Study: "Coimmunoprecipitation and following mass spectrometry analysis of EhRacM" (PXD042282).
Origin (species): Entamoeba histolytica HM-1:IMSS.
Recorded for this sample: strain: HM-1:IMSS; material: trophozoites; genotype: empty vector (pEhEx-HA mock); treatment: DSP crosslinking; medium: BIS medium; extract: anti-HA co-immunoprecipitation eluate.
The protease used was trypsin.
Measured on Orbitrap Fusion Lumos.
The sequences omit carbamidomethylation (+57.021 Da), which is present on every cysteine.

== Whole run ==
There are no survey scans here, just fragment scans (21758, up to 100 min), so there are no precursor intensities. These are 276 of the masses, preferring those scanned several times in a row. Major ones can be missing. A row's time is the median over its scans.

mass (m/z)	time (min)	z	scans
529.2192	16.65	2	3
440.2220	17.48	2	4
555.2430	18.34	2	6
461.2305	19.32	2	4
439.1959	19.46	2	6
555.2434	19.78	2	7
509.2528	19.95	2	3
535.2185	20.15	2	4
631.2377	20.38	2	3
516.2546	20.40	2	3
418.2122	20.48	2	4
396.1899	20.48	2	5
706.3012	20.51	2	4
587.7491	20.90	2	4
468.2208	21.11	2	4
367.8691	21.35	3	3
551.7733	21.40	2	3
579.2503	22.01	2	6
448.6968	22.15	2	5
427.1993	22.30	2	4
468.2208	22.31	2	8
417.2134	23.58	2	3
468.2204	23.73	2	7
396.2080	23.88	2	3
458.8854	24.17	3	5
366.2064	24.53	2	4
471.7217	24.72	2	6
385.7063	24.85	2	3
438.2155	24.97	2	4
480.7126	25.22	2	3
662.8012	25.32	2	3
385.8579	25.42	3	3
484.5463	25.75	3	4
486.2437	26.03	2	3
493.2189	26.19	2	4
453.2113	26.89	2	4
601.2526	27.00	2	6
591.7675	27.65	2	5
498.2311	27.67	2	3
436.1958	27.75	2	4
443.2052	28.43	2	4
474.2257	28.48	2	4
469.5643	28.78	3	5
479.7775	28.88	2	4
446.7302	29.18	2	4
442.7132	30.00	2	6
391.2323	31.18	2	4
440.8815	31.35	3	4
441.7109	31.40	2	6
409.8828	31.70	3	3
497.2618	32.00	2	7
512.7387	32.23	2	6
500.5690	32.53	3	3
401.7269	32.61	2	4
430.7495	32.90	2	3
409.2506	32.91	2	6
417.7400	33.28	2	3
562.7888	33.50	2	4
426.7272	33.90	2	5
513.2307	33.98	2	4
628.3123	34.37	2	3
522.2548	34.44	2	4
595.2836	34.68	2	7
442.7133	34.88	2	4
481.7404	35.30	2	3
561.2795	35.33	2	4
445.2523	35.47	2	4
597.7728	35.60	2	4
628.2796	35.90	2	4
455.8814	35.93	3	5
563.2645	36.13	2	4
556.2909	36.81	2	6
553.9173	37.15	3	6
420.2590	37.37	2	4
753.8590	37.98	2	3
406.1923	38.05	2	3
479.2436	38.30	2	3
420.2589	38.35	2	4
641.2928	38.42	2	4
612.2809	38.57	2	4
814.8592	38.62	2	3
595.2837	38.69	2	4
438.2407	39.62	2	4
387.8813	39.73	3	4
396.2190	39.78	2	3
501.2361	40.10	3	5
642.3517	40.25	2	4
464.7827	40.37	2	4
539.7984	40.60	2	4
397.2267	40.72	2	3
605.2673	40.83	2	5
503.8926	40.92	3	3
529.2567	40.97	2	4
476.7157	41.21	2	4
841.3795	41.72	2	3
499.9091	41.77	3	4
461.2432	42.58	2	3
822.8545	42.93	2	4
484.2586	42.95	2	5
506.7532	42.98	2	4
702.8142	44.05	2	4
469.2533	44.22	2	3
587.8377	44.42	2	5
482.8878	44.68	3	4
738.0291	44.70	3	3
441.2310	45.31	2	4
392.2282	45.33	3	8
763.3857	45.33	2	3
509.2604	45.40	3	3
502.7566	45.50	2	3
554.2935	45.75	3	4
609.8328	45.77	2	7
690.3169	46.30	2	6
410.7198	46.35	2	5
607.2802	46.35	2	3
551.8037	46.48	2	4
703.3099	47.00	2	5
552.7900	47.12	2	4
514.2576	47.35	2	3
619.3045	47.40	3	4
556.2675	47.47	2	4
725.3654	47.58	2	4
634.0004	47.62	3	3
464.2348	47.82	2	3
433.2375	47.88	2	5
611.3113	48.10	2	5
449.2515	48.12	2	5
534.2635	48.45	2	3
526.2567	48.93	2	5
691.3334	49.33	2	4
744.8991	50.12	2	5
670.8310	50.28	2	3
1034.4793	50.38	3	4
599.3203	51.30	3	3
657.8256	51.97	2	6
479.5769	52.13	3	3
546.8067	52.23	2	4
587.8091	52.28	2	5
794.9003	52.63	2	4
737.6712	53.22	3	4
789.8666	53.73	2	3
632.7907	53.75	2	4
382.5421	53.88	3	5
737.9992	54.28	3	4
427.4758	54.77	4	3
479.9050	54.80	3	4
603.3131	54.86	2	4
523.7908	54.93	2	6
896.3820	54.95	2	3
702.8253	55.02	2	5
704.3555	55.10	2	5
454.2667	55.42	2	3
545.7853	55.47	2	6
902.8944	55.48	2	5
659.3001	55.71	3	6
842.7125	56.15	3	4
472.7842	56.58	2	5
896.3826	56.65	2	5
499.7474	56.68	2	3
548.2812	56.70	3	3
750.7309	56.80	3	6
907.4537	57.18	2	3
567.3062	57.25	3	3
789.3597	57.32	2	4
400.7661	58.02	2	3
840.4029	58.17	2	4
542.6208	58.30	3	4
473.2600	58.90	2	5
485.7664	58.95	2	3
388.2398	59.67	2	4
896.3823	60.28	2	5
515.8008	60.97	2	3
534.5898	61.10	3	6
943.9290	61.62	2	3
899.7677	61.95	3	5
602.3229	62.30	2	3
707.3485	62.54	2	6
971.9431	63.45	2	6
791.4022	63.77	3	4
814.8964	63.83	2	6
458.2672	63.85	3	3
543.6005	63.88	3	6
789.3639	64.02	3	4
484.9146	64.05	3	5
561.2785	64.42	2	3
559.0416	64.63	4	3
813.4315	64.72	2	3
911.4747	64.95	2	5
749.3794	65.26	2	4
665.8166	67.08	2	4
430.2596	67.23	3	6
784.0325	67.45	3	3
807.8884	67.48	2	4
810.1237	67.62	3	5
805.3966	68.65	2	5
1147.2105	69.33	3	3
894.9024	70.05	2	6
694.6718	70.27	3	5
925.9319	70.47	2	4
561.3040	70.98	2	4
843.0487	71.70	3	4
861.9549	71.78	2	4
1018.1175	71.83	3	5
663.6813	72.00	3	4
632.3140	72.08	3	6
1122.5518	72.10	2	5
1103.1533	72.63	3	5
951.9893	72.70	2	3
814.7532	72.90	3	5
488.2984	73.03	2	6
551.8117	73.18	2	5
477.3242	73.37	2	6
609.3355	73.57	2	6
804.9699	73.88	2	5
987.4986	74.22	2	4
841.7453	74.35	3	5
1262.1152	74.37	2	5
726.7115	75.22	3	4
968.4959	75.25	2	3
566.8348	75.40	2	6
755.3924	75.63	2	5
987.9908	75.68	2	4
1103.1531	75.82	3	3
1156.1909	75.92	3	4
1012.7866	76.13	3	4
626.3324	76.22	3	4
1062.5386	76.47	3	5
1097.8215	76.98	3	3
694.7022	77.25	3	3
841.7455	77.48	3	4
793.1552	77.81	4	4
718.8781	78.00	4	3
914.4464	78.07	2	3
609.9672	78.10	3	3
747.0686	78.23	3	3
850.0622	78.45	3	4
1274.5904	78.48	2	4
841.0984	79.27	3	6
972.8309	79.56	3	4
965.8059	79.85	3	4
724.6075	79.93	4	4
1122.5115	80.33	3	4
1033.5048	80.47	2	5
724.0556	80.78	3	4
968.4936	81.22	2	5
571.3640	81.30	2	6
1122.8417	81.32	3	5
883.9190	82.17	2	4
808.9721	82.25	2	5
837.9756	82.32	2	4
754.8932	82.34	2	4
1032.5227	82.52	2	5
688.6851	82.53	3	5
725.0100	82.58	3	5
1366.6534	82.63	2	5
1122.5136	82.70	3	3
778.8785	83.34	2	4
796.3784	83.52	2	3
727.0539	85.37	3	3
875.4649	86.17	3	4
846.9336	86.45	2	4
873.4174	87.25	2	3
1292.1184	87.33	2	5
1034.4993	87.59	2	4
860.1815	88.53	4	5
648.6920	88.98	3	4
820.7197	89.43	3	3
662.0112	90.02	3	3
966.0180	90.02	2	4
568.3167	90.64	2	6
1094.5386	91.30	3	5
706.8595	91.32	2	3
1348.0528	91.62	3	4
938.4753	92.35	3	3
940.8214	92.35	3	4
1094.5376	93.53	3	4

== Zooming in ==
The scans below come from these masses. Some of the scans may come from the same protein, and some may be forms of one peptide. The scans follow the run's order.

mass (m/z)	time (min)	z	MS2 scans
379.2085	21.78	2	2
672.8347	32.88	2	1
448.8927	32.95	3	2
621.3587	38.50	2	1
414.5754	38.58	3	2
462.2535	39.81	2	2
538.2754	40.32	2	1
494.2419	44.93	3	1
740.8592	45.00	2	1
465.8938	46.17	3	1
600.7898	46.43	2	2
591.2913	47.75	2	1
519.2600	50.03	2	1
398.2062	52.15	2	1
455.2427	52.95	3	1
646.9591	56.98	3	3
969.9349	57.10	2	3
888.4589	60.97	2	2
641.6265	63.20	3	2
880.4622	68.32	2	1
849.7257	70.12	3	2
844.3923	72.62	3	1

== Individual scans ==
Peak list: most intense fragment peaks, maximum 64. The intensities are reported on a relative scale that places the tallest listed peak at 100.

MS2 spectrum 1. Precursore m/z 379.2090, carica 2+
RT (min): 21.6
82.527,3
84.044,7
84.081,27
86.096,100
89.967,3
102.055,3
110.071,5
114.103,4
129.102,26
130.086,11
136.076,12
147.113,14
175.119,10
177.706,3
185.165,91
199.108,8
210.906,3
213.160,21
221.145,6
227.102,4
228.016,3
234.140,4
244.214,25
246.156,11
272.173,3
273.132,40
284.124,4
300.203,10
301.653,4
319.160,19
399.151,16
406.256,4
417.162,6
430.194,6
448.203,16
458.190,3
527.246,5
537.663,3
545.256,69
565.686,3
Peak identities:
* 147.11 = y1 +K
* 319.16 = y3 +GD
* 448.20 = y4 +E
* 545.26 = y5 +P
* 273.13 = y5(2+)
* 213.16 = b2 +LV
* 129.10 = y1-18
* 130.09 = y1-17
* 430.19 = y4-18
* 527.25 = y5-18
* 185.17 = a2
* 199.11 = internal-PE-28
* 227.10 = internal-PE
* 284.12 = internal-PEG
* 399.15 = internal-PEGD
* 84.04 = imm(E-18)
* 84.08 = imm(K-17)
* 86.10 = imm(L/I)
* 102.06 = imm(E)
Proposed sequence: LVPEGDK
Probability correct: 98%

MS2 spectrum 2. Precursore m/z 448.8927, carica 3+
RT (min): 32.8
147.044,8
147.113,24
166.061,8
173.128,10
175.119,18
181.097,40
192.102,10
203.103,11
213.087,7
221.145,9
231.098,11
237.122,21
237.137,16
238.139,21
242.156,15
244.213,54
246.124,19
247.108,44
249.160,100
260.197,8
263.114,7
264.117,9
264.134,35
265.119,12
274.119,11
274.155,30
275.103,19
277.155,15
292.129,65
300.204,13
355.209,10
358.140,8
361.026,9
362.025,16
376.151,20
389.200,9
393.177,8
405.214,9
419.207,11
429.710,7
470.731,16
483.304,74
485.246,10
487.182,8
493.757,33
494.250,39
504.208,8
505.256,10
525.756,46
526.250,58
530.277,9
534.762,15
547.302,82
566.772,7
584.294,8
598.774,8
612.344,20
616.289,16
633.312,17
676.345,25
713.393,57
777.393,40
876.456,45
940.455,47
Peak identities:
* 147.11 = y1 +K
* 547.30 = y4 +PM[Oxidation]R
* 274.16 = y4(2+)
* 676.35 = y5 +E
* 777.39 = y6 +T
* 389.20 = y6(2+)
* 940.46 = y7 +Y
* 470.73 = y7(2+)
* 534.76 = y8(2+) +Q
* 616.29 = y9(2+) +Y
* 277.16 = b2 +LY
* 405.21 = b3 +Q
* 483.30 = y4-64
* 530.28 = y4-17
* 242.16 = y4-64(2+)
* 612.34 = y5-64
* 713.39 = y6-64
* 876.46 = y7-64
* 525.76 = y8-18(2+)
* 526.25 = y8-17(2+)
* 584.29 = y9-64(2+)
* 249.16 = a2
* 393.18 = internal-QYT
Proposed sequence: LYQYTEPM[Oxidation]RK
Probability correct: 99%

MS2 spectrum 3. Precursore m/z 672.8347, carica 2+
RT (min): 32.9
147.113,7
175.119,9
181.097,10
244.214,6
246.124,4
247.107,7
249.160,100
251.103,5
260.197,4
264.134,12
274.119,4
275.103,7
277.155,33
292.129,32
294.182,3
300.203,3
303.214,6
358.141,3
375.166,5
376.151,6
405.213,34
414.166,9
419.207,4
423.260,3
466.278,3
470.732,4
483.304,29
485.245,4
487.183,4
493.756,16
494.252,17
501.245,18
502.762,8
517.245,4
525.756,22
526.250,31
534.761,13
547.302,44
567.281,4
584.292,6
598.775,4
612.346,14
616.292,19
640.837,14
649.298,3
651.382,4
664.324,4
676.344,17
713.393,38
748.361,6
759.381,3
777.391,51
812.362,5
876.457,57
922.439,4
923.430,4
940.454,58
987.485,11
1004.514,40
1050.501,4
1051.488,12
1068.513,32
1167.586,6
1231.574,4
The same neutral mass as scan 2, in a different charge state and at about the same time. Recurring here: scan 2's y1, y4, y5, y6, y7, y7(2+), y8(2+) and y9(2+).
Peak identities:
* 147.11 = y1 +K
* 303.21 = y2 +R
* 547.30 = y4 +PM[Oxidation]
* 676.34 = y5 +E
* 777.39 = y6 +T
* 940.45 = y7 +Y
* 470.73 = y7(2+)
* 1068.51 = y8 +Q
* 534.76 = y8(2+)
* 1231.57 = y9 +Y
* 616.29 = y9(2+)
* 277.16 = b2 +LY
* 405.21 = b3 +Q
* 483.30 = y4-64
* 612.35 = y5-64
* 713.39 = y6-64
* 759.38 = y6-18
* 876.46 = y7-64
* 922.44 = y7-18
* 923.43 = y7-17
* 1004.51 = y8-64
* 1050.50 = y8-18
* 1051.49 = y8-17
* 502.76 = y8-64(2+)
* 525.76 = y8-18(2+)
* 526.25 = y8-17(2+)
* 1167.59 = y9-64
* 584.29 = y9-64(2+)
* 249.16 = a2
* 640.84 = precursor-64(2+)
* 664.32 = precursor-17(2+)
* 264.13 = internal-YQ-28
* 292.13 = internal-YQ
Proposed sequence: LYQYTEPM[Oxidation]RK
Probability correct: 99%

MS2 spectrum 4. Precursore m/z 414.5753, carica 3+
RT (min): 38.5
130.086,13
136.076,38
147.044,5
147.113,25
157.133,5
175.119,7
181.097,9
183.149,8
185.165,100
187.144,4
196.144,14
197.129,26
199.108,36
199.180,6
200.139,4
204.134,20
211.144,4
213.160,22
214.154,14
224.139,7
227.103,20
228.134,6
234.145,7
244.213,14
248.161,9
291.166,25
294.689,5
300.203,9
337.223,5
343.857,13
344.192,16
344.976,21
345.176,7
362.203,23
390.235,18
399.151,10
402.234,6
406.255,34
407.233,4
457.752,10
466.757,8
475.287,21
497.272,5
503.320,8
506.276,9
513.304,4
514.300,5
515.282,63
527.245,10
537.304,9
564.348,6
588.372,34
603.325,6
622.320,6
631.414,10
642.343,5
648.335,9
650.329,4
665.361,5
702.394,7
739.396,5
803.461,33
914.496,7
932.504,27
Compared with scan 1, the neutral mass is about 484.30 Da heavier. The peaks in common include scan 1's b2 and y1. Moved by the same mass, divided by the ion's charge: that scan's y3 to 803.46 (y8 here), y4 to 932.50 (y9 here), y5(2+) to 515.28 (y10(2+) here).
Peak identities:
* 147.11 = y1 +K
* 234.15 = y2 +S
* 291.17 = y3 +G
* 390.24 = y4 +V
* 503.32 = y5 +L
* 631.41 = y6 +K
* 803.46 = y8 +GD
* 402.23 = y8(2+)
* 932.50 = y9 +E
* 466.76 = y9(2+)
* 515.28 = y10(2+) +P
* 343.86 = y10(3+)
* 213.16 = b2 +LV
* 739.40 = b7
* 130.09 = y1-17
* 914.50 = y9-18
* 457.75 = y9-18(2+)
* 506.28 = y10-18(2+)
* 185.17 = a2
* 197.13 = internal-VP
* 199.11 = internal-PE-28
* 227.10 = internal-PE
* 399.15 = internal-PEGD
* 527.25 = internal-PEGDK
* 344.19 = y10(3+) isotope
Proposed sequence: LVPEGDKLVGSK
Probability correct: 99%

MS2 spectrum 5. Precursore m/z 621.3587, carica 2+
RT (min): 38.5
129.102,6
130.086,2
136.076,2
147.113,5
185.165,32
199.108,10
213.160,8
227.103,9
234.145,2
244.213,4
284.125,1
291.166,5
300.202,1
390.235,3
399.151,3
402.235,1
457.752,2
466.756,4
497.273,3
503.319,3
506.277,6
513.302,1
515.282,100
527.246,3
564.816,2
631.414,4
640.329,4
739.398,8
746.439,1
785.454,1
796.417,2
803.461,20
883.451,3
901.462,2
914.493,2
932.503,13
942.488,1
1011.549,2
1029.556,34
Same neutral mass as scan 4, in a different charge state and at about the same time. Shared peaks include scan 4's y4, y5, y6, y8, y8(2+), y9, y9(2+) and y10(2+).
Peak identities:
* 147.11 = y1 +K
* 234.15 = y2 +S
* 291.17 = y3 +G
* 390.24 = y4 +V
* 503.32 = y5 +L
* 631.41 = y6 +K
* 746.44 = y7 +D
* 803.46 = y8 +G
* 402.24 = y8(2+)
* 932.50 = y9 +E
* 466.76 = y9(2+)
* 1029.56 = y10 +P
* 515.28 = y10(2+)
* 564.82 = y11(2+) +V
* 213.16 = b2 +LV
* 739.40 = b7
* 129.10 = y1-18
* 130.09 = y1-17
* 785.45 = y8-18
* 914.49 = y9-18
* 457.75 = y9-18(2+)
* 1011.55 = y10-18
* 506.28 = y10-18(2+)
* 185.17 = a2
* 199.11 = internal-PE-28
* 227.10 = internal-PE
* 284.13 = internal-PEG
* 399.15 = internal-PEGD
* 527.25 = internal-PEGDK
* 640.33 = internal-PEGDKL
Proposed sequence: LVPEGDKLVGSK
Probability correct: 99%

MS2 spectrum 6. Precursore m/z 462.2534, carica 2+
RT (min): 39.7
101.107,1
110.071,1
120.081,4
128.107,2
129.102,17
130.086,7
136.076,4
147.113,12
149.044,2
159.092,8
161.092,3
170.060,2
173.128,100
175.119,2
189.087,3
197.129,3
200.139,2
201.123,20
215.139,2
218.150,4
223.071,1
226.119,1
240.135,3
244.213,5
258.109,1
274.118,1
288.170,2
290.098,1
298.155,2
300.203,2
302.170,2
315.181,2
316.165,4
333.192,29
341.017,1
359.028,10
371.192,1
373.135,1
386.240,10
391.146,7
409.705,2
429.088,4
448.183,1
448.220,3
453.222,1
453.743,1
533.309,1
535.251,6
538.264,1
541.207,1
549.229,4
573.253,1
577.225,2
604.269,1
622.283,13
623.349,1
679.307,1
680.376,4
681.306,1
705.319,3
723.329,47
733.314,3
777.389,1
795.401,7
Peak identities:
* 147.11 = y1 +K
* 218.15 = y2 +A
* 386.24 = y4 +PA
* 533.31 = y5 +F
* 680.38 = y6 +F
* 795.40 = y7 +D
* 538.26 = b4
* 777.39 = b7 +PAA
* 129.10 = y1-18
* 130.09 = y1-17
* 200.14 = y2-18
* 201.12 = y2-17
* 226.12 = b2-18
* 101.11 = a1
* 453.74 = precursor-17(2+)
* 120.08 = imm(F)
Proposed sequence: KDFFPAAK
Probability correct: 99%

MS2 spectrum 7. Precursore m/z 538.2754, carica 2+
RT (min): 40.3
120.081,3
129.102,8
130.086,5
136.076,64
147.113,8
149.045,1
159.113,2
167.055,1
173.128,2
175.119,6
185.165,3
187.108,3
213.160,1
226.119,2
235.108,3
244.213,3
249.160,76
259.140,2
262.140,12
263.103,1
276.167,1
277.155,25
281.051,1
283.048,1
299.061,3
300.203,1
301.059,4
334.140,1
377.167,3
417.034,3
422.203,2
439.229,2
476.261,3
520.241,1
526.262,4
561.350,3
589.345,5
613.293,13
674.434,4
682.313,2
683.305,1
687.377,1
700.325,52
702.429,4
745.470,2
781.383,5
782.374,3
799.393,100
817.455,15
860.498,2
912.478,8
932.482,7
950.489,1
Peak identities:
* 175.12 = y1 +R
* 276.17 = y2 +T
* 439.23 = y3 +Y
* 526.26 = y4 +S
* 613.29 = y5 +S
* 700.33 = y6 +S
* 799.39 = y7 +V
* 912.48 = y8 +I
* 277.16 = b2 +YI
* 422.20 = y3-17
* 682.31 = y6-18
* 683.31 = y6-17
* 781.38 = y7-18
* 782.37 = b7-18
* 249.16 = a2
* 159.11 = internal-VS-28
* 185.17 = internal-IV-28
* 187.11 = internal-VS
* 213.16 = internal-IV
* 136.08 = imm(Y)
Proposed sequence: YIVSSSYTR
Probability correct: 99%

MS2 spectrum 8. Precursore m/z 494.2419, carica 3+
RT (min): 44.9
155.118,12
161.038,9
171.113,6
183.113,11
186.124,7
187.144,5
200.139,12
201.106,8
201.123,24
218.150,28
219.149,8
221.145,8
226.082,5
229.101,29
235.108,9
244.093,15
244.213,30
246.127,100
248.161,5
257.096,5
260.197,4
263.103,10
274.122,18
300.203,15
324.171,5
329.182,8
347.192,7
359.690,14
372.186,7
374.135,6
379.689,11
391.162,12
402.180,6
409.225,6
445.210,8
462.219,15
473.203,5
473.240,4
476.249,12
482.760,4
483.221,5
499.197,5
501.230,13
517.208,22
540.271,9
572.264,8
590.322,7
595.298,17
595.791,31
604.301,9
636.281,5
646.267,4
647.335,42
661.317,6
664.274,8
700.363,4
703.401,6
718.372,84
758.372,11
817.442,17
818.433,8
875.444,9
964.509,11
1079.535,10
Peak identities:
* 218.15 = y2 +AK
* 347.19 = y3 +E
* 462.22 = y4 +D
* 647.34 = y6 +GK
* 324.17 = y6(2+)
* 718.37 = y7 +A
* 359.69 = y7(2+)
* 817.44 = y8 +V
* 409.23 = y8(2+)
* 964.51 = y9 +F
* 482.76 = y9(2+)
* 1079.54 = y10 +D
* 540.27 = y10(2+)
* 604.30 = y11(2+) +Q
* 274.12 = b2 +CL
* 402.18 = b3 +Q
* 517.21 = b4 +D
* 664.27 = b5 +F
* 200.14 = y2-18
* 201.12 = y2-17
* 329.18 = y3-18
* 700.36 = y7-18
* 595.30 = y11-18(2+)
* 595.79 = y11-17(2+)
* 499.20 = b4-18
* 646.27 = b5-18
* 246.13 = a2
* 636.28 = a5
* 171.11 = internal-VA
* 186.12 = internal-GK
* 235.11 = internal-DF-28
* 244.09 = internal-QD
* 263.10 = internal-DF
* 372.19 = internal-AGKD
* 391.16 = internal-QDF
Proposed sequence: CLQDFVAGKDEAK
Probability correct: 99%

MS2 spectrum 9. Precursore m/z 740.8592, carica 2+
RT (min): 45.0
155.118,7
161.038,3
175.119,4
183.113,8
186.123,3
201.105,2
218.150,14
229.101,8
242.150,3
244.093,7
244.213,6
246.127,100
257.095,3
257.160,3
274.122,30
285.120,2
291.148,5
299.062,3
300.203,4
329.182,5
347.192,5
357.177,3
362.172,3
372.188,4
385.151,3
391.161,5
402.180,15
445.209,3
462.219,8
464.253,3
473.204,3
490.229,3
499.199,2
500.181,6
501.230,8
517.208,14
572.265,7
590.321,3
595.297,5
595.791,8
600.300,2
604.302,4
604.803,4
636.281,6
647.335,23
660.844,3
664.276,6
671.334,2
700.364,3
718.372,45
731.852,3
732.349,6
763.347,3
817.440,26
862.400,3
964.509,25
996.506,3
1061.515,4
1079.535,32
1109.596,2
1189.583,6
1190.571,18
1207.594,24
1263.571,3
Same neutral mass as scan 8, at another charge and at about the same time. The peaks in common include that scan's y3, y4, y6, y7, y8, y9, y10 and y11(2+).
Peak identities:
* 218.15 = y2 +AK
* 347.19 = y3 +E
* 462.22 = y4 +D
* 647.34 = y6 +GK
* 718.37 = y7 +A
* 817.44 = y8 +V
* 964.51 = y9 +F
* 1079.54 = y10 +D
* 1207.59 = y11 +Q
* 604.30 = y11(2+)
* 660.84 = y12(2+) +L
* 274.12 = b2 +CL
* 402.18 = b3 +Q
* 517.21 = b4 +D
* 664.28 = b5 +F
* 763.35 = b6 +V
* 1263.57 = b11
* 329.18 = y3-18
* 700.36 = y7-18
* 1189.58 = y11-18
* 1190.57 = y11-17
* 595.30 = y11-18(2+)
* 595.79 = y11-17(2+)
* 385.15 = b3-17
* 499.20 = b4-18
* 500.18 = b4-17
* 246.13 = a2
* 636.28 = a5
* 731.85 = precursor-18(2+)
* 732.35 = precursor-17(2+)
* 186.12 = internal-GK
* 242.15 = internal-LQ
* 244.09 = internal-QD
* 257.16 = internal-AGK
* 357.18 = internal-LQD
* 362.17 = internal-DFV
* 372.19 = internal-AGKD
* 391.16 = internal-QDF
* 490.23 = internal-QDFV
* 604.80 = y11(2+) isotope
Proposed sequence: CLQDFVAGKDEAK
Probability correct: 99%

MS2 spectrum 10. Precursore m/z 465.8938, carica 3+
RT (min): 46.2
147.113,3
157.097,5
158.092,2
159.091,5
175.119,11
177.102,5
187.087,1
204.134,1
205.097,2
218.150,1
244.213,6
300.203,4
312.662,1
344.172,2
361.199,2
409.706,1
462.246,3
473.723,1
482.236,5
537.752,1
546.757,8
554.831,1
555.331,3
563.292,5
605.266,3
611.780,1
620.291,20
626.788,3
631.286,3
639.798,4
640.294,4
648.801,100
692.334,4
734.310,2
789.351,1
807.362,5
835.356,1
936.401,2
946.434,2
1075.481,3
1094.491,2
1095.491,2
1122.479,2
Peak identities:
* 175.12 = y1 +R
* 361.20 = y2 +W
* 462.25 = y3 +T
* 563.29 = y4 +T
* 692.33 = y5 +E
* 807.36 = y6 +D
* 482.24 = y7(2+) +R
* 546.76 = y8(2+) +E
* 620.29 = y9(2+) +F
* 648.80 = y10(2+) +G
* 157.10 = b2 +VG
* 158.09 = y1-17
* 344.17 = y2-17
* 789.35 = y6-18
* 946.43 = y7-17
* 473.72 = y7-17(2+)
* 1075.48 = y8-17
* 537.75 = y8-18(2+)
* 611.78 = y9-17(2+)
* 639.80 = y10-18(2+)
* 640.29 = y10-17(2+)
* 177.10 = internal-GF-28
* 205.10 = internal-GF
* 159.09 = imm(W)
Proposed sequence: VGFERDETTWR
Probability correct: 99%

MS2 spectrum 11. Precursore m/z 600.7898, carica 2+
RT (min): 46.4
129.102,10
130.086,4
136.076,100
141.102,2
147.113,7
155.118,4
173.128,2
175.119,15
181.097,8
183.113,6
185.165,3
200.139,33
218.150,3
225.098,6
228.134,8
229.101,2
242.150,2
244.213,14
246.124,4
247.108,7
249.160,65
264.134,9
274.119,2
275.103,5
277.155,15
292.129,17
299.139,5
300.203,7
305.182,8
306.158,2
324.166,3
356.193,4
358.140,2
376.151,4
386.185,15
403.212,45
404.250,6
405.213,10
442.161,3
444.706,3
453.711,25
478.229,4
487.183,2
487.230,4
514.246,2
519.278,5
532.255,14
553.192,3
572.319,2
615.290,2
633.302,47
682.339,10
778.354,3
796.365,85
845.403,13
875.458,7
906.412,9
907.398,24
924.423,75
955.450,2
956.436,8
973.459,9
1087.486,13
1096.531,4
Against scan 3, the neutral mass is about 144.09 Da lighter. Recurring here: that scan's b2 and b3. Moved by the same mass: that scan's y4 to 403.21 (y3 here), y5 to 532.26 (y4 here), y6 to 633.30 (y5 here), y7 to 796.37 (y6 here), y8 to 924.42 (y7 here).
Peak identities:
* 175.12 = y1 +R
* 306.16 = y2 +M
* 403.21 = y3 +P
* 532.26 = y4 +E
* 633.30 = y5 +T
* 796.37 = y6 +Y
* 924.42 = y7 +Q
* 1087.49 = y8 +Y
* 277.16 = b2 +LY
* 405.21 = b3 +Q
* 386.19 = y3-17
* 514.25 = y4-18
* 615.29 = y5-18
* 778.35 = y6-18
* 906.41 = y7-18
* 907.40 = y7-17
* 453.71 = y7-18(2+)
* 249.16 = a2
* 229.10 = internal-PM
* 264.13 = internal-YQ-28
* 292.13 = internal-YQ
* 358.14 = internal-EPM
* 136.08 = imm(Y)
Proposed sequence: LYQYTEPMR
Probability correct: 99%

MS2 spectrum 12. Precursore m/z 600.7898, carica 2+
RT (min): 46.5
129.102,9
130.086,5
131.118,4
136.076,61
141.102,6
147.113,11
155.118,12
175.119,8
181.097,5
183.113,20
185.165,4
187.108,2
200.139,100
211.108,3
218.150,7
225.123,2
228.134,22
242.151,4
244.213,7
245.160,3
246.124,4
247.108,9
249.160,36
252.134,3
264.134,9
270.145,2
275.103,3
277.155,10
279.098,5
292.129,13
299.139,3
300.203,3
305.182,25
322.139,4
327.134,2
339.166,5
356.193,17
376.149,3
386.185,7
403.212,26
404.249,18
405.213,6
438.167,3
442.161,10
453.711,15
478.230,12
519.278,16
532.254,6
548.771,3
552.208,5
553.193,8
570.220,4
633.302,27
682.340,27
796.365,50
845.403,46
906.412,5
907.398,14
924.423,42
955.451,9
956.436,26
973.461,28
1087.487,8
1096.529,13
The same precursor as scan 11 and at about the same time. Recurring here: that scan's b3, y1, y3, y4, y5, y6, y7 and y8.
Peak identities:
* 175.12 = y1 +R
* 403.21 = y3 +PM
* 532.25 = y4 +E
* 633.30 = y5 +T
* 796.37 = y6 +Y
* 924.42 = y7 +Q
* 1087.49 = y8 +Y
* 277.16 = b2 +LY
* 405.21 = b3 +Q
* 386.19 = y3-17
* 906.41 = y7-18
* 907.40 = y7-17
* 453.71 = y7-18(2+)
* 249.16 = a2
* 136.08 = imm(Y)
Proposed sequence: LYQYTEPMR
Probability correct: 99%

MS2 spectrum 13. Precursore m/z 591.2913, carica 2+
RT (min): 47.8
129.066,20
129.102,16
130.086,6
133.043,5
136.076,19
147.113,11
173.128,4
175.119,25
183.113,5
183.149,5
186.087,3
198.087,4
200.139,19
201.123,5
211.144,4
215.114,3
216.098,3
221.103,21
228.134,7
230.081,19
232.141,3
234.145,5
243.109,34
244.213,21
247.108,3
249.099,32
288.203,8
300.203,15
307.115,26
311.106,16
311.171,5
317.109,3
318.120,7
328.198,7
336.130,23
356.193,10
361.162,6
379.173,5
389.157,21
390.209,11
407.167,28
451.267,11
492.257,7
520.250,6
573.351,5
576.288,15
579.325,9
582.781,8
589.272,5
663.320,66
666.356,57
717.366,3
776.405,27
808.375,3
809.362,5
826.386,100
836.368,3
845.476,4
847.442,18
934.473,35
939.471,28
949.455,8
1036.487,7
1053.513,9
Peak identities:
* 175.12 = y1 +R
* 288.20 = y2 +L
* 451.27 = y3 +Y
* 579.33 = y4 +Q
* 666.36 = y5 +S
* 826.39 = y6 +C
* 939.47 = y7 +L
* 1053.51 = y8 +N
* 129.07 = b2 +GA
* 243.11 = b3 +N
* 356.19 = b4 +L
* 808.38 = y6-18
* 809.36 = y6-17
* 1036.49 = y8-17
* 215.11 = a3
* 328.20 = a4
* 582.78 = precursor-17(2+)
* 133.04 = imm(C(cam))
* 136.08 = imm(Y)
Proposed sequence: GANLCSQYLR
Probability correct: 99%

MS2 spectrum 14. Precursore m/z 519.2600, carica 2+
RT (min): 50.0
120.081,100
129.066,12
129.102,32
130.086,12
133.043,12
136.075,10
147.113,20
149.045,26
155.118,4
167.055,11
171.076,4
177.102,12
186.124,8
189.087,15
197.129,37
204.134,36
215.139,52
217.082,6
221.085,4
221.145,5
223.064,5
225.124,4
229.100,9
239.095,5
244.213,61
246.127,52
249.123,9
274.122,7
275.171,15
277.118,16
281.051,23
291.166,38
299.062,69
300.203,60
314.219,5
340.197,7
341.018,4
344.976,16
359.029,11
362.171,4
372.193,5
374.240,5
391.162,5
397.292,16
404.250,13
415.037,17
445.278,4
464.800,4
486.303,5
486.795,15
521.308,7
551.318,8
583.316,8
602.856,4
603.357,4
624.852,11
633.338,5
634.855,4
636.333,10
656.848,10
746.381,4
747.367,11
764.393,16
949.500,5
Relative to scan 9, this peptide measures about 443.20 Da lighter. Recurring here: that scan's b2. Moved by the same mass: that scan's y6 to 204.13 (y2 here), y7 to 275.17 (y3 here), y8 to 374.24 (y4 here), y9 to 521.31 (y5 here), y10 to 636.33 (y6 here).
Peak identities:
* 147.11 = y1 +K
* 204.13 = y2 +G
* 275.17 = y3 +A
* 374.24 = y4 +V
* 521.31 = y5 +F
* 636.33 = y6 +D
* 764.39 = y7 +Q
* 274.12 = b2 +CL
* 129.10 = y1-18
* 130.09 = y1-17
* 186.12 = y2-18
* 746.38 = y7-18
* 747.37 = y7-17
* 133.04 = a1
* 246.13 = a2
* 362.17 = internal-DFV
* 391.16 = internal-QDF
* 120.08 = imm(F)
Proposed sequence: CLQDFVAGK
Probability correct: 99%

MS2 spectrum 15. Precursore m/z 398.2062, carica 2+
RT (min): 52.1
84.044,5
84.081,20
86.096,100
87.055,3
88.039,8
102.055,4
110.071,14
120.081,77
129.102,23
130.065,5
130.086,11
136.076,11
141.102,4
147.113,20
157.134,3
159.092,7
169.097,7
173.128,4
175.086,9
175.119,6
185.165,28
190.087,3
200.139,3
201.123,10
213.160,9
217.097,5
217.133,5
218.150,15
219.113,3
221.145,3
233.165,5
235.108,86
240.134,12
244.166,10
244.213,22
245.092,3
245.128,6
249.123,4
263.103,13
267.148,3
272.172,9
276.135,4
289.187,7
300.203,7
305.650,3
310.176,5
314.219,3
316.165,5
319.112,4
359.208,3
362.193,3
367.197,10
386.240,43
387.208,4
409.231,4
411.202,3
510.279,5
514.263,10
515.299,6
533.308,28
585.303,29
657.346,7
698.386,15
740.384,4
Relative to scan 6, this peptide measures about 128.09 Da lighter. The peaks in common include that scan's y1, y2, y4 and y5.
Peak identities:
* 147.11 = y1 +K
* 218.15 = y2 +A
* 289.19 = y3 +A
* 386.24 = y4 +P
* 533.31 = y5 +F
* 263.10 = b2 +DF
* 129.10 = y1-18
* 130.09 = y1-17
* 200.14 = y2-18
* 201.12 = y2-17
* 245.09 = b2-18
* 88.04 = a1
* 235.11 = a2
* 240.13 = internal-PAA
* 316.17 = internal-FPA
* 84.08 = imm(K-17)
* 120.08 = imm(F)
Proposed sequence: DFFPAAK
Probability correct: 99%

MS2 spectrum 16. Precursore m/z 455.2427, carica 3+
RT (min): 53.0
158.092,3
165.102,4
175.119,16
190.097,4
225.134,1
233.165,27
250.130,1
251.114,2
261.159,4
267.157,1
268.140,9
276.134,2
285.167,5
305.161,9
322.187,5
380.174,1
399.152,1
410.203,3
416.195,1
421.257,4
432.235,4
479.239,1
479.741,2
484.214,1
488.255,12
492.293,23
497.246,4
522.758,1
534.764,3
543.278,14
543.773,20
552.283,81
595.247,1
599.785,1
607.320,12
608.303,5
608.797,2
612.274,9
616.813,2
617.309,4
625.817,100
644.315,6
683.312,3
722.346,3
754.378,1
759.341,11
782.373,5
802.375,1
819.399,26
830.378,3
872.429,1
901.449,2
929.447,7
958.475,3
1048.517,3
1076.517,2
Peak identities:
* 175.12 = y1 +R
* 322.19 = y2 +F
* 421.26 = y3 +V
* 492.29 = y4 +A
* 607.32 = y5 +D
* 722.35 = y6 +D
* 819.40 = y7 +P
* 410.20 = y7(2+)
* 488.26 = y8(2+) +R
* 552.28 = y9(2+) +Q
* 625.82 = y10(2+) +F
* 261.16 = b2 +LF
* 872.43 = b7
* 158.09 = y1-17
* 305.16 = y2-17
* 802.38 = y7-17
* 958.48 = y8-17
* 479.74 = y8-17(2+)
* 543.28 = y9-18(2+)
* 543.77 = y9-17(2+)
* 616.81 = y10-18(2+)
* 617.31 = y10-17(2+)
* 233.17 = a2
* 276.13 = internal-FQ
* 285.17 = internal-QR
* 399.15 = internal-PDDA
* 432.24 = internal-FQR
* 484.21 = internal-RPDD
* 497.25 = internal-QRPD
Proposed sequence: LFQRPDDAVFR
Probability correct: 99%

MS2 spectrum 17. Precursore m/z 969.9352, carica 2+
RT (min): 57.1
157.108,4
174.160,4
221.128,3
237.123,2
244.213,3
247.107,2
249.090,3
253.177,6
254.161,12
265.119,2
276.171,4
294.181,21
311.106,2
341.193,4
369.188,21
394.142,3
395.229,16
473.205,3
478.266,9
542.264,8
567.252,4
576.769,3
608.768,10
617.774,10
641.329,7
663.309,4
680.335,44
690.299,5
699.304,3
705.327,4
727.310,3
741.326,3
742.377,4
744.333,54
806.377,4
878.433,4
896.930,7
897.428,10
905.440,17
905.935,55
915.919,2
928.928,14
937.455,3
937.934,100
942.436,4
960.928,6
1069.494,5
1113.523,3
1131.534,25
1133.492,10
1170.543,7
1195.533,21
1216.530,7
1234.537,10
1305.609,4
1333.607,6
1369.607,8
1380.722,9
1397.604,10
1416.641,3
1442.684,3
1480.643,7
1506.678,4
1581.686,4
Peak identities:
* 294.18 = y2 +FK
* 395.23 = y3 +T
* 542.26 = y4 +M[Oxidation]
* 705.33 = y5 +Y
* 806.38 = y6 +T
* 1195.53 = y9 +PEY
* 254.16 = b2 +RP
* 369.19 = b3 +D
* 744.33 = b6 +M[Oxidation]LD
* 1133.49 = b9 +PEY
* 567.25 = b9(2+)
* 1234.54 = b10 +T
* 617.77 = b10(2+)
* 1397.60 = b11 +Y
* 699.30 = b11(2+)
* 276.17 = y2-18
* 478.27 = y4-64
* 641.33 = y5-64
* 742.38 = y6-64
* 905.44 = y7-64
* 1131.53 = y9-64
* 1506.68 = y12-64
* 680.34 = b6-64
* 727.31 = b6-17
* 1069.49 = b9-64
* 1170.54 = b10-64
* 1216.53 = b10-18
* 608.77 = b10-18(2+)
* 1333.61 = b11-64
* 690.30 = b11-18(2+)
* 1480.64 = b12-64
* 1581.69 = b13-64
* 341.19 = a3
* 1369.61 = a11
* 937.93 = precursor-64(2+)
* 960.93 = precursor-18(2+)
* 473.21 = internal-PDM[Oxidation]L
Proposed sequence: RPDM[Oxidation]LDPEYTYM[Oxidation]TFK
Probability correct: 99%

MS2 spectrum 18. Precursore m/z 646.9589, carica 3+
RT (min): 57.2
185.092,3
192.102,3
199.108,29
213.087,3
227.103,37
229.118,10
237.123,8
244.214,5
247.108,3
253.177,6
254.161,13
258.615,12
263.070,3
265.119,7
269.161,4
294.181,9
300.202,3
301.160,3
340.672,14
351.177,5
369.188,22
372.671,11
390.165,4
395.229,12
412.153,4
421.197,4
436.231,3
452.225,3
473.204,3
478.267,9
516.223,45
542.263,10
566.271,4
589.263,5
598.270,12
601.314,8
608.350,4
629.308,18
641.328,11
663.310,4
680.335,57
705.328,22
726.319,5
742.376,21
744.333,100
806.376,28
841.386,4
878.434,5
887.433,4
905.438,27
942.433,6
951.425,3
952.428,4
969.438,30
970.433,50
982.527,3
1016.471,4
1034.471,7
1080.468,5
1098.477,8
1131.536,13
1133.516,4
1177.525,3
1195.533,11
Same neutral mass as scan 17, at another charge and at about the same time. Recurring here: scan 17's b3, b6, y2, y3, y4, y5, y6 and y9.
Peak identities:
* 294.18 = y2 +FK
* 395.23 = y3 +T
* 542.26 = y4 +M[Oxidation]
* 705.33 = y5 +Y
* 806.38 = y6 +T
* 969.44 = y7 +Y
* 1098.48 = y8 +E
* 1195.53 = y9 +P
* 598.27 = y9(2+)
* 254.16 = b2 +RP
* 369.19 = b3 +D
* 516.22 = b4 +M[Oxidation]
* 258.62 = b4(2+)
* 629.31 = b5 +L
* 744.33 = b6 +D
* 372.67 = b6(2+)
* 841.39 = b7 +P
* 421.20 = b7(2+)
* 970.43 = b8 +E
* 478.27 = y4-64
* 641.33 = y5-64
* 742.38 = y6-64
* 905.44 = y7-64
* 951.43 = y7-18
* 1080.47 = y8-18
* 1131.54 = y9-64
* 1177.53 = y9-18
* 566.27 = y9-64(2+)
* 589.26 = y9-18(2+)
* 351.18 = b3-18
* 452.23 = b4-64
* 680.34 = b6-64
* 726.32 = b6-18
* 601.31 = a5
* 942.43 = a8
* 185.09 = internal-PD-28
* 199.11 = internal-PE-28
* 213.09 = internal-PD
* 227.10 = internal-PE
* 229.12 = internal-LD
* 237.12 = internal-YT-28
* 247.11 = internal-YT-18
* 263.07 = internal-DM[Oxidation]
* 265.12 = internal-YT
* 390.17 = internal-PEY
* 412.15 = internal-TYM[Oxidation]
* 473.20 = internal-PDM[Oxidation]L
* 952.43 = y7-18 isotope
Proposed sequence: RPDM[Oxidation]LDPEYTYM[Oxidation]TFK
Probability correct: 99%

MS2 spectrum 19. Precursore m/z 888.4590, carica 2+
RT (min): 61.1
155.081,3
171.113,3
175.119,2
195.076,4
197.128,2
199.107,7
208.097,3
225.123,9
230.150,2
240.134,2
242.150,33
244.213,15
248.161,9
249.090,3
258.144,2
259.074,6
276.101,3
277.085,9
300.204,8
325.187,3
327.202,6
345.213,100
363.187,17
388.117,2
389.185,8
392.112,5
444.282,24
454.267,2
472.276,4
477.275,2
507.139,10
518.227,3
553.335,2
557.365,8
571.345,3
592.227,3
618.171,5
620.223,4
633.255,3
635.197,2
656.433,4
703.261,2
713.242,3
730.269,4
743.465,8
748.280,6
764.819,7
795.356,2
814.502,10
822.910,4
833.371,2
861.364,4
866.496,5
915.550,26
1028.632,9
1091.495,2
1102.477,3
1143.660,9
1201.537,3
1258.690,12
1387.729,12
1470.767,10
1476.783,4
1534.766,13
Peak identities:
* 248.16 = y2 +TK
* 345.21 = y3 +P
* 444.28 = y4 +V
* 557.37 = y5 +I
* 656.43 = y6 +V
* 743.47 = y7 +S
* 814.50 = y8 +A
* 915.55 = y9 +T
* 1028.63 = y10 +I
* 1143.66 = y11 +D
* 1258.69 = y12 +D
* 1387.73 = y13 +E
* 1534.77 = y14 +M[Oxidation]
* 242.15 = b2 +LQ
* 389.19 = b3 +M[Oxidation]
* 518.23 = b4 +E
* 633.26 = b5 +D
* 748.28 = b6 +D
* 861.36 = b7 +I
* 230.15 = y2-18
* 327.20 = y3-18
* 1470.77 = y14-64
* 822.91 = y15-18(2+)
* 225.12 = b2-17
* 325.19 = b3-64
* 730.27 = b6-18
* 1102.48 = b10-18
* 1201.54 = b11-18
* 833.37 = a7
* 171.11 = internal-PT-28
* 197.13 = internal-VP
* 199.11 = internal-PT
* 240.13 = internal-ASV-18
* 249.09 = internal-M[Oxidation]E-28
* 258.14 = internal-ASV
* 259.07 = internal-M[Oxidation]E-18
* 276.10 = internal-QM[Oxidation]
* 277.09 = internal-M[Oxidation]E
* 392.11 = internal-M[Oxidation]ED
* 507.14 = internal-M[Oxidation]EDD
Proposed sequence: LQM[Oxidation]EDDITASVIVPTK
Probability correct: 99%

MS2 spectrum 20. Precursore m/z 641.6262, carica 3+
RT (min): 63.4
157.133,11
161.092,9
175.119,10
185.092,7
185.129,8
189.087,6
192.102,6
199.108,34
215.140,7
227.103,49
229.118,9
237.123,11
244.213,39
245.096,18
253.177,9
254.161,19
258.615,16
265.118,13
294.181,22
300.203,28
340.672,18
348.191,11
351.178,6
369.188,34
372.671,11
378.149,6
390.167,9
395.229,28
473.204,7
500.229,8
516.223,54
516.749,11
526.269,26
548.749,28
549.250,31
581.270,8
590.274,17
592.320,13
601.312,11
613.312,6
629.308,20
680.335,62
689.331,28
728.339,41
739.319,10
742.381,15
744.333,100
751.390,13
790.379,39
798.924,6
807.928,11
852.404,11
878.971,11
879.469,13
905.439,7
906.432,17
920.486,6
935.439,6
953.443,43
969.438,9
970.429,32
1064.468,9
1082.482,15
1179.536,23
Against scan 18, the neutral mass is about 16.00 Da lighter. Recurring here: scan 18's b4, b4(2+), b5, b6, b6(2+), b8, y2 and y3. Shifted by that mass: that scan's y4 to 526.27, y5 to 689.33, y6 to 790.38, y7 to 953.44, y8 to 1082.48.
Peak identities:
* 294.18 = y2 +FK
* 395.23 = y3 +T
* 526.27 = y4 +M
* 689.33 = y5 +Y
* 790.38 = y6 +T
* 953.44 = y7 +Y
* 1082.48 = y8 +E
* 1179.54 = y9 +P
* 590.27 = y9(2+)
* 254.16 = b2 +RP
* 369.19 = b3 +D
* 516.22 = b4 +M[Oxidation]
* 258.62 = b4(2+)
* 629.31 = b5 +L
* 744.33 = b6 +D
* 372.67 = b6(2+)
* 970.43 = b8 +PE
* 935.44 = y7-18
* 1064.47 = y8-18
* 581.27 = y9-18(2+)
* 351.18 = b3-18
* 680.34 = b6-64
* 906.43 = b8-64
* 601.31 = a5
* 199.11 = internal-PE-28
* 227.10 = internal-PE
* 229.12 = internal-LD
* 237.12 = internal-YT-28
* 265.12 = internal-YT
* 390.17 = internal-PEY
* 473.20 = internal-PDM[Oxidation]L
Proposed sequence: RPDM[Oxidation]LDPEYTYMTFK
Probability correct: 99%

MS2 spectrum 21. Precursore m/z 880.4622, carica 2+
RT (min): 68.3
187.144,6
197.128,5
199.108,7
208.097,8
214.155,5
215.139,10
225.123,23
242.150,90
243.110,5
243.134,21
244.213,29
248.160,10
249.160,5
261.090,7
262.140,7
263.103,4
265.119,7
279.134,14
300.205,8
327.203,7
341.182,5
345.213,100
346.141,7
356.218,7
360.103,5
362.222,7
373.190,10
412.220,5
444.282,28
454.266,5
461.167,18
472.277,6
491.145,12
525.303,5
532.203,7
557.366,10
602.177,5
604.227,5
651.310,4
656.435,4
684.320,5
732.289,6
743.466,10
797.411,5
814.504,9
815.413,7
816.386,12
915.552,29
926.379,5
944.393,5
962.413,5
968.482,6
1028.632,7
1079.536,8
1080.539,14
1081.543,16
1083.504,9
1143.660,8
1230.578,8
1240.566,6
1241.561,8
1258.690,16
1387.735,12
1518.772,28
Against scan 19, the neutral mass is about 15.99 Da lighter. Shared peaks include scan 19's y6, y7, y8, y9, y10, y11, y12 and y13. Moved by the same mass: that scan's b3 to 373.19, b6 to 732.29, y14 to 1518.77.
Peak identities:
* 248.16 = y2 +TK
* 345.21 = y3 +P
* 444.28 = y4 +V
* 557.37 = y5 +I
* 656.44 = y6 +V
* 743.47 = y7 +S
* 814.50 = y8 +A
* 915.55 = y9 +T
* 1028.63 = y10 +I
* 1143.66 = y11 +D
* 1258.69 = y12 +D
* 1387.74 = y13 +E
* 1518.77 = y14 +M
* 242.15 = b2 +LQ
* 373.19 = b3 +M
* 732.29 = b6 +EDD
* 327.20 = y3-18
* 815.41 = y15-17(2+)
* 225.12 = b2-17
* 214.16 = a2
* 187.14 = internal-IT-28
* 197.13 = internal-VP
* 199.11 = internal-PT
* 215.14 = internal-IT
* 261.09 = internal-ME
* 360.10 = internal-EDD
* 491.15 = internal-MEDD
Proposed sequence: LQMEDDITASVIVPTK
Probability correct: 99%

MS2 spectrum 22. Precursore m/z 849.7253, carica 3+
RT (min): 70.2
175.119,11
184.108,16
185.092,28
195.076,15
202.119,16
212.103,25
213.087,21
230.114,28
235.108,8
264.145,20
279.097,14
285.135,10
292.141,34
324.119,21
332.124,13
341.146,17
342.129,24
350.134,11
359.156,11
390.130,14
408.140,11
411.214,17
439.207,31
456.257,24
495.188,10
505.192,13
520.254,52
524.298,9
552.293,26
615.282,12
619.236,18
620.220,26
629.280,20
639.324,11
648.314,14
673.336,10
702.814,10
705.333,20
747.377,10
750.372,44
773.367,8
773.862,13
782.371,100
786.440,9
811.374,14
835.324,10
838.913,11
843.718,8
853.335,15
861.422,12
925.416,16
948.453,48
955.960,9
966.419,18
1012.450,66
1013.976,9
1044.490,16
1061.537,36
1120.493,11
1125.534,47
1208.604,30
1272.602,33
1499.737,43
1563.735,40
Peak identities:
* 175.12 = y1 +R
* 212.10 = y3(2+) +M[Oxidation]T
* 520.25 = y4 +P
* 648.31 = y5 +Q
* 811.37 = y6 +Y
* 925.42 = y7 +N
* 1012.45 = y8 +S
* 1125.53 = y9 +I
* 1272.60 = y10 +F
* 705.33 = y11(2+) +H
* 1563.74 = y13 +PG
* 782.37 = y13(2+)
* 838.91 = y14(2+) +I
* 955.96 = y16(2+) +FS
* 230.11 = b2 +QT
* 359.16 = b3 +E
* 456.26 = y4-64
* 747.38 = y6-64
* 861.42 = y7-64
* 948.45 = y8-64
* 1061.54 = y9-64
* 1208.60 = y10-64
* 673.34 = y11-64(2+)
* 1499.74 = y13-64
* 750.37 = y13-64(2+)
* 773.37 = y13-18(2+)
* 773.86 = y13-17(2+)
* 213.09 = b2-17
* 341.15 = b3-18
* 342.13 = b3-17
* 505.19 = b4-17
* 619.24 = b5-18
* 620.22 = b5-17
* 853.34 = b7-18
* 966.42 = b8-18
* 1120.49 = b10-18
* 629.28 = b11-18(2+)
* 702.81 = b12-18(2+)
* 202.12 = a2
* 843.72 = precursor-18(3+)
* 235.11 = internal-FS
* 279.10 = internal-YD
* 285.14 = internal-HF
* 292.14 = internal-PGH
* 332.12 = internal-DFS-18
* 350.13 = internal-DFS
* 390.13 = internal-EYD-18
* 408.14 = internal-EYD
* 439.21 = internal-PGHF
* 552.29 = internal-PGHFI
* 639.32 = internal-PGHFIS
Proposed sequence: QTEYDFSIPGHFISNYQPM[Oxidation]TR
Probability correct: 99%

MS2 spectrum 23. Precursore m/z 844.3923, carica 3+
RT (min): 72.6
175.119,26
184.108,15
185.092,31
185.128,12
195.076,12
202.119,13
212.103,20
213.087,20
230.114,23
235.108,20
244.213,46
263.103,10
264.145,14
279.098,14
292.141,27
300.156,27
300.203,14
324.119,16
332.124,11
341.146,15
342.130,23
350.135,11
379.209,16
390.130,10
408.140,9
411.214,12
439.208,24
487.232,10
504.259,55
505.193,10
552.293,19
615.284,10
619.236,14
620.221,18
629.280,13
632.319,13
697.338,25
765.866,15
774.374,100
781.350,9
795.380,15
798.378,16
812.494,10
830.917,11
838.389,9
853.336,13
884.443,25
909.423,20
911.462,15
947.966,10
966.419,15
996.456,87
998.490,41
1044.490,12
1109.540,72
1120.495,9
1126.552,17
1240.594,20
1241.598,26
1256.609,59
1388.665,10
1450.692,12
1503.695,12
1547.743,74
Compared with scan 22, the neutral mass is about 16.00 Da lighter. Shared peaks include scan 22's b2 and y1. Moved by the same mass: scan 22's y4 to 504.26, y5 to 632.32, y6 to 795.38, y7 to 909.42, y8 to 996.46.
Peak identities:
* 175.12 = y1 +R
* 504.26 = y4 +PMT
* 632.32 = y5 +Q
* 795.38 = y6 +Y
* 909.42 = y7 +N
* 996.46 = y8 +S
* 1109.54 = y9 +I
* 1256.61 = y10 +F
* 697.34 = y11(2+) +H
* 1450.69 = y12 +G
* 1547.74 = y13 +P
* 774.37 = y13(2+)
* 830.92 = y14(2+) +I
* 947.97 = y16(2+) +FS
* 230.11 = b2 +QT
* 487.23 = y4-17
* 765.87 = y13-17(2+)
* 212.10 = b2-18
* 213.09 = b2-17
* 341.15 = b3-18
* 342.13 = b3-17
* 505.19 = b4-17
* 619.24 = b5-18
* 620.22 = b5-17
* 853.34 = b7-18
* 966.42 = b8-18
* 1120.50 = b10-18
* 629.28 = b11-18(2+)
* 202.12 = a2
* 838.39 = precursor-18(3+)
* 235.11 = internal-FS
* 263.10 = internal-DF
* 279.10 = internal-YD
* 292.14 = internal-PGH
* 332.12 = internal-DFS-18
* 350.14 = internal-DFS
* 390.13 = internal-EYD-18
* 408.14 = internal-EYD
* 439.21 = internal-PGHF
* 552.29 = internal-PGHFI
Proposed sequence: QTEYDFSIPGHFISNYQPMTR
Probability correct: 99%

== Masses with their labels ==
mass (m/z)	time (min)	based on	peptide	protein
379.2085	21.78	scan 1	LVPEGDK	PEPCK2 (or a close relative)
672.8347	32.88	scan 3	LYQYTEPM[Oxidation]RK	PEPCK2 (or a close relative)
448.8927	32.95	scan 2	LYQYTEPM[Oxidation]RK	PEPCK2 (or a close relative)
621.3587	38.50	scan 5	LVPEGDKLVGSK	PEPCK2 (or a close relative)
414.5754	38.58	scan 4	LVPEGDKLVGSK	PEPCK2 (or a close relative)
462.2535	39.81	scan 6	KDFFPAAK	PEPCK2 (or a close relative)
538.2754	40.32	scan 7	YIVSSSYTR	PEPCK2 (or a close relative)
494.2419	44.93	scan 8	CLQDFVAGKDEAK	PEPCK2 (or a close relative)
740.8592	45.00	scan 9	CLQDFVAGKDEAK	PEPCK2 (or a close relative)
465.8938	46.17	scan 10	VGFERDETTWR	PEPCK2 (or a close relative)
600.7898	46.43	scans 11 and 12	LYQYTEPMR	PEPCK2 (or a close relative)
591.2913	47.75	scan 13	GANLCSQYLR	PEPCK2
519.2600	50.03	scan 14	CLQDFVAGK	PEPCK2 (or a close relative)
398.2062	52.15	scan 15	DFFPAAK	PEPCK2 (or a close relative)
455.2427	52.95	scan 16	LFQRPDDAVFR	PEPCK2 (or a close relative)
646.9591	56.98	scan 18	RPDM[Oxidation]LDPEYTYM[Oxidation]TFK	PEPCK2 (or a close relative)
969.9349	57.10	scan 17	RPDM[Oxidation]LDPEYTYM[Oxidation]TFK	PEPCK2 (or a close relative)
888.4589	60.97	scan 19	LQM[Oxidation]EDDITASVIVPTK	PEPCK2 (or a close relative)
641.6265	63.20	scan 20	RPDM[Oxidation]LDPEYTYMTFK	PEPCK2 (or a close relative)
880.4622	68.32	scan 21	LQMEDDITASVIVPTK	PEPCK2 (or a close relative)
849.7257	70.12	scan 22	QTEYDFSIPGHFISNYQPM[Oxidation]TR	PEPCK2 (or a close relative)
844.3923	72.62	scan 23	QTEYDFSIPGHFISNYQPMTR	PEPCK2 (or a close relative)

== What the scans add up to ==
- Scans 1, 2, 3, 4, 5, 6, 7, 8, 9, 10, 11, 12, 13, 14, 15, 16, 17, 18, 19, 20, 21, 22 and 23: 15 peptides of PPi-type phosphoenolpyruvate carboxykinase 2 (PEPCK2, C4M1E4). These scans cover residues 614-634, 640-663, 687-697, 702-722, 735-778 and 786-800 of its 1153 residues. 14 of the peptides could also come from a close relative.